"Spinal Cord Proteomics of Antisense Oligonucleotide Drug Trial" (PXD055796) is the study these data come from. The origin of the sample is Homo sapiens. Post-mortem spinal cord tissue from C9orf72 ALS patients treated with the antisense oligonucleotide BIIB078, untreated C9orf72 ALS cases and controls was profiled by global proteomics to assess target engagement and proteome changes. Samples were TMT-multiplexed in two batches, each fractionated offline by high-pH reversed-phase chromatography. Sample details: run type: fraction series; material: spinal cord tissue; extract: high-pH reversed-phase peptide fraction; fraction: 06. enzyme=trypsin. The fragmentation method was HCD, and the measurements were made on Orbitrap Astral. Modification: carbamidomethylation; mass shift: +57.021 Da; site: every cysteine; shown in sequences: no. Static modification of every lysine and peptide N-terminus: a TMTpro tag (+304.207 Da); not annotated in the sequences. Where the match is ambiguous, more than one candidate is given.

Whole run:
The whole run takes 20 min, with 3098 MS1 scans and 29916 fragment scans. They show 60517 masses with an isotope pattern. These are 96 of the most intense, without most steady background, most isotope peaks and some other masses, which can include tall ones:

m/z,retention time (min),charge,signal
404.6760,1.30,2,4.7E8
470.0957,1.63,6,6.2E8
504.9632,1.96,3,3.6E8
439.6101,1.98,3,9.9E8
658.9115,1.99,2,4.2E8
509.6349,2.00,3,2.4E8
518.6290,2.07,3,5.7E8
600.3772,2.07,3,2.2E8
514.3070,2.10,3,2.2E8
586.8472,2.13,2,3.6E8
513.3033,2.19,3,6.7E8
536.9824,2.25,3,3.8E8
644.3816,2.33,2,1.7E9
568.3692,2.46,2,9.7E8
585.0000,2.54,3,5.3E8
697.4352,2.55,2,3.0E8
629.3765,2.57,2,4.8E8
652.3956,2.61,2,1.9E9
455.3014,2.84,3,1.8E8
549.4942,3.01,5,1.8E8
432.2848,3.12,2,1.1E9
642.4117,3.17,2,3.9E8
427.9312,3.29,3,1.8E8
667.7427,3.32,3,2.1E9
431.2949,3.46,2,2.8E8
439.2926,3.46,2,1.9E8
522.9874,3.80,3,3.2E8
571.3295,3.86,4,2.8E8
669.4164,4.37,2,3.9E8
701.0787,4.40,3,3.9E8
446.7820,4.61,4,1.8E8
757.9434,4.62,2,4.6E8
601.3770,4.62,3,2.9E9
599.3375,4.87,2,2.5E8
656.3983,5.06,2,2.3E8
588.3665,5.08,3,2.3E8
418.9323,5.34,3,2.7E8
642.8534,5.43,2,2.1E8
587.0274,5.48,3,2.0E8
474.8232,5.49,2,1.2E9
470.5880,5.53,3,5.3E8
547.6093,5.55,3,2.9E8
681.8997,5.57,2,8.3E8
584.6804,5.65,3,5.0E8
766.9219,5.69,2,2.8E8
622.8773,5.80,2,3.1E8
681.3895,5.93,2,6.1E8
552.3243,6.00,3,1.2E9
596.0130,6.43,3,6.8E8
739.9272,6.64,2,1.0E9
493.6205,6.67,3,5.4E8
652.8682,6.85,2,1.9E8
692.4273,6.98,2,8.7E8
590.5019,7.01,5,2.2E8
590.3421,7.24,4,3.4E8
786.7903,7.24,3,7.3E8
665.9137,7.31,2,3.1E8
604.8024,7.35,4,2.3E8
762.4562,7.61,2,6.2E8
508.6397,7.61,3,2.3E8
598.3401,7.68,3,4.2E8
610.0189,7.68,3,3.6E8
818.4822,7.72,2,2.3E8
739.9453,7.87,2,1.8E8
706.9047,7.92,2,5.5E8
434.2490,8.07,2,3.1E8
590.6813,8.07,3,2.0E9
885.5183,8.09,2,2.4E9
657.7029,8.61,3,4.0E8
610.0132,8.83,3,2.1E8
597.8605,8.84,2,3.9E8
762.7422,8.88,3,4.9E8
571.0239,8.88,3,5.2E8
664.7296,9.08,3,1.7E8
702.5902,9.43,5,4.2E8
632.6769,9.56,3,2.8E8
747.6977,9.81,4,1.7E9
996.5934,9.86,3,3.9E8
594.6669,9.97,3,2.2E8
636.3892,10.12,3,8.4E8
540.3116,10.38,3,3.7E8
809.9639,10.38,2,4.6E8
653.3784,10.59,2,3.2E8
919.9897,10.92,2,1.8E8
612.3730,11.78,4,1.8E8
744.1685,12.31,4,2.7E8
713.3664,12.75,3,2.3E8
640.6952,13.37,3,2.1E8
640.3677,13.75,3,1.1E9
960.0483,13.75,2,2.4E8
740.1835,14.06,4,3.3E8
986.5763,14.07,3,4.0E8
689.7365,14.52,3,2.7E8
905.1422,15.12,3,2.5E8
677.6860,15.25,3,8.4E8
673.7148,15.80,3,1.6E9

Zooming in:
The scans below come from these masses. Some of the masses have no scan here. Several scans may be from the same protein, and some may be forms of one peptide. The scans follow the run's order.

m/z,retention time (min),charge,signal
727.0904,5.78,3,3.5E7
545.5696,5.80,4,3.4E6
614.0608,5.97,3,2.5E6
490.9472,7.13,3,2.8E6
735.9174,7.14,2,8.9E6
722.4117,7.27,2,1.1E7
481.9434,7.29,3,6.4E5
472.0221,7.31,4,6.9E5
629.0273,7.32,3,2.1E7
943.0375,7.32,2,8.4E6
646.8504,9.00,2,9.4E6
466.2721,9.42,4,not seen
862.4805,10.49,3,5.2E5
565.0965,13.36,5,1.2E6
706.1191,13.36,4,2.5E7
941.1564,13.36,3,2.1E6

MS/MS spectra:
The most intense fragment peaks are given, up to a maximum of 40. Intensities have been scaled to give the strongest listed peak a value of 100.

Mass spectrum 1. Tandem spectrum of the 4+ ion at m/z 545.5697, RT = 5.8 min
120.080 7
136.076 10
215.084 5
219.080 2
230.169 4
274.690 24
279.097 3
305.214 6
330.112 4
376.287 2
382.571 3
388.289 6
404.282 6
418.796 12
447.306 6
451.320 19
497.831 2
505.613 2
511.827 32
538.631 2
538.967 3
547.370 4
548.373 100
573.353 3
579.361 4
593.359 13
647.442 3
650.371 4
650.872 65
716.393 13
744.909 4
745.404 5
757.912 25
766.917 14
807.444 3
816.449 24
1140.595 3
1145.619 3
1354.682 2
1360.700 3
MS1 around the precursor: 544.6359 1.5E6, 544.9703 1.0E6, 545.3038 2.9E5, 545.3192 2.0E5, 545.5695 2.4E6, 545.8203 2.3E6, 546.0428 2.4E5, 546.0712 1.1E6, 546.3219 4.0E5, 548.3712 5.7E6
Peptide call: VKGEYDMTVPK
Confidence in the match: 99%
Source protein: Neuroblast differentiation-associated protein AHNAK (AHNAK, Q09666)
Assigned peaks: 136.076 [Y immonium], 274.690 [y2^2], 279.097 [int. YD], 305.214 [intact tag], 376.287 [a1], 404.282 [b1], 418.796 [b2^2], 447.306 [b3^2], 451.320 [y1], 511.827 [b4^2], 548.373 [y2], 593.359 [b5^2], 647.442 [y3], 650.872 [b6^2], 716.393 [b7^2], 757.912 [b8-H2O^2], 766.917 [b8^2], 807.444 [b9-H2O^2], 816.449 [b9^2], 1140.595 [y7-NH3]

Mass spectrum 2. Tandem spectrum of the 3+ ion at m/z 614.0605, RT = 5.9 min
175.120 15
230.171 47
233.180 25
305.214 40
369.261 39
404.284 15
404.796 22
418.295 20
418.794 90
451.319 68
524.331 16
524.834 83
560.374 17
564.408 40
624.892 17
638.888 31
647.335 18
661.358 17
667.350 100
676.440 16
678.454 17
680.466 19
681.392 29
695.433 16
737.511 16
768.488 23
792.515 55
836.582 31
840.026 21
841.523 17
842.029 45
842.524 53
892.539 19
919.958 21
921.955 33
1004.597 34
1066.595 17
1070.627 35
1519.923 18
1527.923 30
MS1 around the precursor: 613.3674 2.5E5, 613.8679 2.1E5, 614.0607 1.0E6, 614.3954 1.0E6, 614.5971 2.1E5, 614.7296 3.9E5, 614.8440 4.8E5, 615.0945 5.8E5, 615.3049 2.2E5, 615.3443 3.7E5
Peptide call: KVPDVEIK
Confidence in the match: 50%
Runners-up: KVPDVELK, 50%
The I/L forms fit the peaks equally well.
Source protein: Neuroblast differentiation-associated protein AHNAK (AHNAK, Q09666)
Assigned peaks, assuming the first: 305.214 [intact tag], 369.261 [b1^2], 418.794 [b2^2], 451.319 [y1], 524.834 [b4^2], 564.408 [y2], 638.888 [b6^2], 695.433 [b7^2], 737.511 [b1], 792.515 [y4], 836.582 [b2], 1004.597 [y6]

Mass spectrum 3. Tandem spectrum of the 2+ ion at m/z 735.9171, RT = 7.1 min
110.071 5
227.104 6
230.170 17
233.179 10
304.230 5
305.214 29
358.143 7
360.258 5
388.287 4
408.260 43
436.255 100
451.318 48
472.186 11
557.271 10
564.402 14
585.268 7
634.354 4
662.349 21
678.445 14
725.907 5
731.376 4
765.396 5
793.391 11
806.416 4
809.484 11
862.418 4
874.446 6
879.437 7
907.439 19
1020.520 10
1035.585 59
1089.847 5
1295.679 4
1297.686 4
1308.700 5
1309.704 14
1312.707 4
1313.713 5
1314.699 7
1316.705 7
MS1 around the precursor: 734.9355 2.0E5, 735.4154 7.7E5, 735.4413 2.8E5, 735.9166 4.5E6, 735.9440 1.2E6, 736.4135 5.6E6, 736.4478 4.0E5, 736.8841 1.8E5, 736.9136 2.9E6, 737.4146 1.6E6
Peptide call: MPEMNIK
Confidence in the match: 98%
Source protein: Neuroblast differentiation-associated protein AHNAK (AHNAK, Q09666)
Assigned peaks: 227.104 [int. PE], 305.214 [intact tag], 358.143 [int. PEM], 408.260 [a1], 436.255 [b1], 451.318 [y1], 472.186 [int. PEMN], 564.402 [y2], 585.268 [int. PEMNI], 634.354 [a3], 662.349 [b3], 678.445 [y3], 765.396 [a4], 793.391 [b4], 809.484 [y4], 879.437 [a5], 907.439 [b5], 1020.520 [b6], 1035.585 [y6]

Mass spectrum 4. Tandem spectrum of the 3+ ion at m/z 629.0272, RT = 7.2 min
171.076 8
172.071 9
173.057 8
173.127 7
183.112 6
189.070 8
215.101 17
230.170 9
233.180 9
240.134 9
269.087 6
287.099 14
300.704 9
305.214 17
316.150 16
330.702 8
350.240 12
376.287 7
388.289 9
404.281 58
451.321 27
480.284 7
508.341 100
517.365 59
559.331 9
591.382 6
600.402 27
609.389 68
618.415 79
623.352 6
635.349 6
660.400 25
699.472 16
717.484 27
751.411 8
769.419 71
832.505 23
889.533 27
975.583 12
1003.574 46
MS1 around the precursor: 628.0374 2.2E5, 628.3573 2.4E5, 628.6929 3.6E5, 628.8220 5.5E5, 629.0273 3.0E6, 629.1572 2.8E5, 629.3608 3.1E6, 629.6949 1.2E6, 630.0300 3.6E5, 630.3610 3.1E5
Peptide call: VITVDGNICTGK
Confidence in the match: 99%
Source protein: NADH dehydrogenase [ubiquinone] 1 alpha subcomplex subunit 10, mitochondrial (NDUFA10, O95299)
Assigned peaks: 172.071 [int. GN], 173.057 [int. DG], 215.101 [int. VD], 287.099 [int. DGN], 305.214 [intact tag], 316.150 [int. TVD], 376.287 [a1], 404.281 [b1], 451.321 [y1], 508.341 [y2], 517.365 [b2], 591.382 [y3-H2O], 600.402 [b3-H2O], 609.389 [y3], 618.415 [b3], 623.352 [precursor-NH3^3], 699.472 [b4-H2O], 717.484 [b4], 751.411 [y4-H2O], 769.419 [y4], 832.505 [b5], 889.533 [b6], 975.583 [a7], 1003.574 [b7]

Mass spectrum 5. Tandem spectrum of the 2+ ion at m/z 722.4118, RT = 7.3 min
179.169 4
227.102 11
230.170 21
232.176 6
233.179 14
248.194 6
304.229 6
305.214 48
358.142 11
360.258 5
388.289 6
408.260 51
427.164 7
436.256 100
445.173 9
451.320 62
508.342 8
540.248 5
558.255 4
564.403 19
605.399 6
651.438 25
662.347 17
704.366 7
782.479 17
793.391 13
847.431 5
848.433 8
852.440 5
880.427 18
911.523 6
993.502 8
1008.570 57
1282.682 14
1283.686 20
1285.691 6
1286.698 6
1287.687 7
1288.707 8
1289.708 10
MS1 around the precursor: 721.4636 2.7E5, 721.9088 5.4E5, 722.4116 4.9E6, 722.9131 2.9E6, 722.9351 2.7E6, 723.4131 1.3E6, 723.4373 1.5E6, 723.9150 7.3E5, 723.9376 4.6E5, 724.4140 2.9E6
Peptide call: MPEMSIK
Confidence in the match: 99%
Source protein: Neuroblast differentiation-associated protein AHNAK (AHNAK, Q09666)
Assigned peaks: 227.102 [int. PE], 305.214 [intact tag], 358.142 [int. PEM], 408.260 [a1], 436.256 [b1], 445.173 [int. PEMS], 451.320 [y1], 564.403 [y2], 651.438 [y3], 662.347 [b3], 782.479 [y4], 793.391 [b4], 880.427 [b5], 911.523 [y5], 993.502 [b6], 1008.570 [y6]

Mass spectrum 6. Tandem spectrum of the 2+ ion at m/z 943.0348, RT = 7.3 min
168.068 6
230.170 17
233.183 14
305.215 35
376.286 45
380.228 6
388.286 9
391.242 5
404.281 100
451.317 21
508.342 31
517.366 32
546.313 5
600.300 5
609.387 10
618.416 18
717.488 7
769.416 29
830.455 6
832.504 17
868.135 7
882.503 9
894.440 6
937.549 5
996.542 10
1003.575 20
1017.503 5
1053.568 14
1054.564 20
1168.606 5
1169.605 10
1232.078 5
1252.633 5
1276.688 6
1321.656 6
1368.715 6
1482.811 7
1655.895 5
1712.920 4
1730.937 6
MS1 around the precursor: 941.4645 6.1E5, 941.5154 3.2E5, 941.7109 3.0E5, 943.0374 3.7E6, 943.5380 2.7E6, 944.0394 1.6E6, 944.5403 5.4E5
The same neutral mass as scan 4, in a different charge state and at about the same time. The peaks in common include that scan's b3, b4, b5, b7, y1, y2, y3 and y4.
Peptide call: VITVDGNICTGK
Confidence in the match: 99%
Source protein: NADH dehydrogenase [ubiquinone] 1 alpha subcomplex subunit 10, mitochondrial (NDUFA10, O95299)
Assigned peaks: 305.215 [intact tag], 376.286 [a1], 404.281 [b1], 451.317 [y1], 508.342 [y2], 517.366 [b2], 609.387 [y3], 618.416 [b3], 717.488 [b4], 769.416 [y4], 832.504 [b5], 882.503 [y5], 996.542 [y6], 1003.575 [b7], 1053.568 [y7], 1168.606 [y8], 1276.688 [b9], 1368.715 [y10]

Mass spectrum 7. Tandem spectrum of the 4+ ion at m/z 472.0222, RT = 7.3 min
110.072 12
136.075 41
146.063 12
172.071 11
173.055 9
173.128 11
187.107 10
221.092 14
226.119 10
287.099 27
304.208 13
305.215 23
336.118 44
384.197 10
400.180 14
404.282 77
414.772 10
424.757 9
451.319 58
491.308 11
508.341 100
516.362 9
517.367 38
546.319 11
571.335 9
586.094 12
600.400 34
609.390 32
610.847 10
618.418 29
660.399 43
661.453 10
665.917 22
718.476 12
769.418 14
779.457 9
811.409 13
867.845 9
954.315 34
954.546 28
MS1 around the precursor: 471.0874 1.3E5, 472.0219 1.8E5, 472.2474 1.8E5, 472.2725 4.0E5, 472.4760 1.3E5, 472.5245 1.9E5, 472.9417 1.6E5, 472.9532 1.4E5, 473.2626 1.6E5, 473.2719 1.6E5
The same neutral mass as scan 4, in a different charge state and at about the same time. The peaks in common include that scan's b1, b2, b3, y1, y2, y3 and y4.
Peptide call: VITVDGNICTGK
Confidence in the match: 99%
Source protein: NADH dehydrogenase [ubiquinone] 1 alpha subcomplex subunit 10, mitochondrial (NDUFA10, O95299)
Assigned peaks: 172.071 [int. GN], 173.055 [int. DG], 287.099 [int. DGN], 305.215 [intact tag], 400.180 [int. DGNI], 404.282 [b1], 451.319 [y1], 508.341 [y2], 517.367 [b2], 600.400 [b3-H2O], 609.390 [y3], 618.418 [b3], 769.418 [y4]

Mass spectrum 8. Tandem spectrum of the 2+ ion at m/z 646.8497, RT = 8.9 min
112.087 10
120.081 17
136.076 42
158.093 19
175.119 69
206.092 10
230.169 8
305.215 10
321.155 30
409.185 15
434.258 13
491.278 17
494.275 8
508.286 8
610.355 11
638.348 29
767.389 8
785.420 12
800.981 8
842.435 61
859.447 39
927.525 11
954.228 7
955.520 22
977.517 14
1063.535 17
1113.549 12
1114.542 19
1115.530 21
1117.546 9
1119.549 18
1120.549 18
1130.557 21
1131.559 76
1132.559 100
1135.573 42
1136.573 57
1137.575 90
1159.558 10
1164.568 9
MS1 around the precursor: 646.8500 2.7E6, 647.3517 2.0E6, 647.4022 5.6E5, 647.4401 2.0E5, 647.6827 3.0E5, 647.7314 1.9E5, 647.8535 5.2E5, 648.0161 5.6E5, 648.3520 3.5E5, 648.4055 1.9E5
Peptide call: EGFFGLYR
Confidence in the match: 99%
Source protein: Electrogenic aspartate/glutamate antiporter SLC25A12, mitochondrial (SLC25A12, O75746) (or a close relative)
Assigned peaks: 112.087 [R-NH3 immonium], 120.081 [F immonium], 136.076 [Y immonium], 158.093 [y1-NH3], 175.119 [y1], 305.215 [intact tag], 321.155 [y2-NH3], 409.185 [int. GFFG], 434.258 [b1], 491.278 [b2], 508.286 [y4], 610.355 [a3], 638.348 [b3], 785.420 [b4], 842.435 [b5], 859.447 [y7], 927.525 [a6], 955.520 [b6]

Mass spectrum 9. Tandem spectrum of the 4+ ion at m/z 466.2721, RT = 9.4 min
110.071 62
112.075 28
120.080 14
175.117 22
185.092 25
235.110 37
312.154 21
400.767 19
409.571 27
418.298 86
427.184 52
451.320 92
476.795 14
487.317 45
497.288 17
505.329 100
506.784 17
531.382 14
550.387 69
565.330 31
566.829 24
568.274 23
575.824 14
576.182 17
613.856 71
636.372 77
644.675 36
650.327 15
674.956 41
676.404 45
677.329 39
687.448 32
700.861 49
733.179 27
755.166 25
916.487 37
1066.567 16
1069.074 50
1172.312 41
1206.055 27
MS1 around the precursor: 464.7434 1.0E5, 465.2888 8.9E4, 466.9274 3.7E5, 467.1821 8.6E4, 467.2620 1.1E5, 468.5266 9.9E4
Peptide call: ISMPDVDLHVK
Confidence in the match: 99%
Source protein: Neuroblast differentiation-associated protein AHNAK (AHNAK, Q09666)
Assigned peaks: 110.071 [H immonium], 312.154 [int. PDV], 400.767 [y4^2], 409.571 [y8^3], 418.298 [b1], 427.184 [int. PDVD], 451.320 [y1], 487.317 [b2-H2O], 505.329 [b2], 550.387 [y2], 565.330 [y7^2], 613.856 [y8^2], 636.372 [b3], 677.329 [int. PDVDLH], 687.448 [y3]

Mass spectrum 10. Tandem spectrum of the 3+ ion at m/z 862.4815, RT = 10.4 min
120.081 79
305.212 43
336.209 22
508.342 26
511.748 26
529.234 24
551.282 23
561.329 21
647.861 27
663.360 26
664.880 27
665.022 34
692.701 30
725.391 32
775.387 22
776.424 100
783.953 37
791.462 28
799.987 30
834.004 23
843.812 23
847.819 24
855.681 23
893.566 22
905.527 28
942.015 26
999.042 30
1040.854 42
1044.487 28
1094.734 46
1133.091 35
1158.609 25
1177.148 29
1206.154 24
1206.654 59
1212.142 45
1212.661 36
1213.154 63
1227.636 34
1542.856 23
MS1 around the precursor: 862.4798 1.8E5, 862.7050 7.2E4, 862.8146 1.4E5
Peptide call: GLDLGGR[+14.0157]GGVQVPAVDISSSLGGR
Confidence in the match: 30%
Runners-up: GLD[+14.0157]LGGRGGVQVPAVDISSSLGGR, 5%
These differ only in where the modification sits.
Source protein: Neuroblast differentiation-associated protein AHNAK (AHNAK, Q09666), if the peptide is right
Assigned peaks, assuming the first: 305.212 [intact tag], 664.880 [b11^2], 776.424 [y8], 905.527 [b16^2], 942.015 [y20^2], 1158.609 [y12], 1206.154 [b23^2], 1206.654 [b23^2 isotope]

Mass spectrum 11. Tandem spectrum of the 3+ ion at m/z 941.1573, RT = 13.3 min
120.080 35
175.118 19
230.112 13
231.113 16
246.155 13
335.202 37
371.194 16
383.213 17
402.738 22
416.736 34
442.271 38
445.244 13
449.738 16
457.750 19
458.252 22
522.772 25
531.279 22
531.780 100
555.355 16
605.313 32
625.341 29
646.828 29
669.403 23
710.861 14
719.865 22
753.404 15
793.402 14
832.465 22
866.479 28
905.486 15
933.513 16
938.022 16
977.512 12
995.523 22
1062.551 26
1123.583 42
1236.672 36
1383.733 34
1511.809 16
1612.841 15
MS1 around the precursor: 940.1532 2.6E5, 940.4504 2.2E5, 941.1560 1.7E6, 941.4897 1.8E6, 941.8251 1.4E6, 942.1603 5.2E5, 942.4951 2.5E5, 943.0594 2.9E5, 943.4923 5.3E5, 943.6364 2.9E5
Peptide call: HLNYTEFTQFLQELQLEHAR
Confidence in the match: 99%
Source protein: Electrogenic aspartate/glutamate antiporter SLC25A12, mitochondrial (SLC25A12, O75746)
Assigned peaks: 120.080 [F immonium], 175.118 [y1], 230.112 [int. TQ], 246.155 [y2], 335.202 [b3^2], 371.194 [int. LQE], 383.213 [y3], 416.736 [b4^2], 442.271 [b1], 458.252 [b5-H2O^2], 522.772 [b6-H2O^2], 531.780 [b6^2], 555.355 [b2], 605.313 [b7^2], 625.341 [y5], 646.828 [b8-H2O^2], 669.403 [b3], 710.861 [b9-H2O^2], 719.865 [b9^2], 753.404 [y6], 793.402 [b10^2], 832.465 [b4], 866.479 [y7], 933.513 [b5], 977.512 [y8-H2O], 995.523 [y8], 1062.551 [b6], 1123.583 [y9], 1236.672 [y10], 1383.733 [y11], 1511.809 [y12], 1612.841 [y13]

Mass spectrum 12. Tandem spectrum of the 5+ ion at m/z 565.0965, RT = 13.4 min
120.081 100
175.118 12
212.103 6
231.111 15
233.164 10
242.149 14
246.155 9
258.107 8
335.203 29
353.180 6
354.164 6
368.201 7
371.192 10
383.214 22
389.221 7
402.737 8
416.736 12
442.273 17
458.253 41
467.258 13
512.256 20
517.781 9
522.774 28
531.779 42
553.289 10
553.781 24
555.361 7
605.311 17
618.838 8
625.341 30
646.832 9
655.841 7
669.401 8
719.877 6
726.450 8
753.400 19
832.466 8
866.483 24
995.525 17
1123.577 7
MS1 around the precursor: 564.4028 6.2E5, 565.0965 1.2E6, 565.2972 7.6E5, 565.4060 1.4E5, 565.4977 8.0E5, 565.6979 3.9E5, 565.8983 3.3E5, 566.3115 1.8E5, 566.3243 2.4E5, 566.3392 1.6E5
The same neutral mass as scan 11, in a different charge state and at about the same time. The peaks in common include that scan's y1, y2, y3, y5, y6, y7, y8 and y9.
Peptide call: HLNYTEFTQFLQELQLEHAR
Confidence in the match: 99%
Source protein: Electrogenic aspartate/glutamate antiporter SLC25A12, mitochondrial (SLC25A12, O75746)
Assigned peaks: 120.081 [F immonium], 175.118 [y1], 242.149 [int. LQ], 246.155 [y2], 258.107 [int. QE], 335.203 [b3^2], 353.180 [int. LQE-H2O], 368.201 [y6-H2O^2], 371.192 [int. LQE], 383.214 [y3], 389.221 [int. QFL], 416.736 [b4^2], 442.273 [b1], 458.253 [b5-H2O^2], 467.258 [b5^2], 512.256 [y4], 522.774 [b6-H2O^2], 531.779 [b6^2], 553.289 [y9-H2O^2], 553.781 [y9-NH3^2], 555.361 [b2], 605.311 [b7^2], 618.838 [y10^2], 625.341 [y5], 646.832 [b8-H2O^2], 655.841 [b8^2], 669.401 [b3], 753.400 [y6], 832.466 [b4], 866.483 [y7], 995.525 [y8], 1123.577 [y9]

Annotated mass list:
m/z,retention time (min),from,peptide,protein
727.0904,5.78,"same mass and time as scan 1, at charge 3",VKGEYDMTVPK,AHNAK
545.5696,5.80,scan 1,VKGEYDMTVPK,AHNAK
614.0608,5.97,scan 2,KVPDVEIK (I or L uncertain),AHNAK
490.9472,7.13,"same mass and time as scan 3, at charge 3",MPEMNIK,AHNAK
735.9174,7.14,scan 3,MPEMNIK,AHNAK
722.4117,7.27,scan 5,MPEMSIK,AHNAK
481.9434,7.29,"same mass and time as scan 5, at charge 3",MPEMSIK,AHNAK
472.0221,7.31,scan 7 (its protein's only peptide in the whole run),VITVDGNICTGK,NDUFA10 (rests on one peptide)
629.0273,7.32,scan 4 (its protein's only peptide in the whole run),VITVDGNICTGK,NDUFA10 (rests on one peptide)
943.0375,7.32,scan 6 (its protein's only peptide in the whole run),VITVDGNICTGK,NDUFA10 (rests on one peptide)
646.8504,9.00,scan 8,EGFFGLYR,SLC25A12 (or a close relative)
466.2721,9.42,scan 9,ISMPDVDLHVK,AHNAK
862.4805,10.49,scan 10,GLDLGGR[+14.0157]GGVQVPAVDISSSLGGR (only a guess),"AHNAK, if the peptide is right"
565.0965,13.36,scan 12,HLNYTEFTQFLQELQLEHAR,SLC25A12
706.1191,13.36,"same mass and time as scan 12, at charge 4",HLNYTEFTQFLQELQLEHAR,SLC25A12
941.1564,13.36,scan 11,HLNYTEFTQFLQELQLEHAR,SLC25A12

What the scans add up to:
- Scans 1, 2, 3, 5 and 9: 5 peptides of Neuroblast differentiation-associated protein AHNAK (AHNAK, Q09666). These scans cover residues 697-707, 808-814, 848-855, 960-970 and 1441-1447 of its 5890 residues. Scan 10 may belong here too.
- Scans 8, 11 and 12: 2 peptides of Electrogenic aspartate/glutamate antiporter SLC25A12, mitochondrial (SLC25A12, O75746). These scans cover residues 144-163 and 383-390 of its 678 residues. 1 of the peptides could also come from a close relative.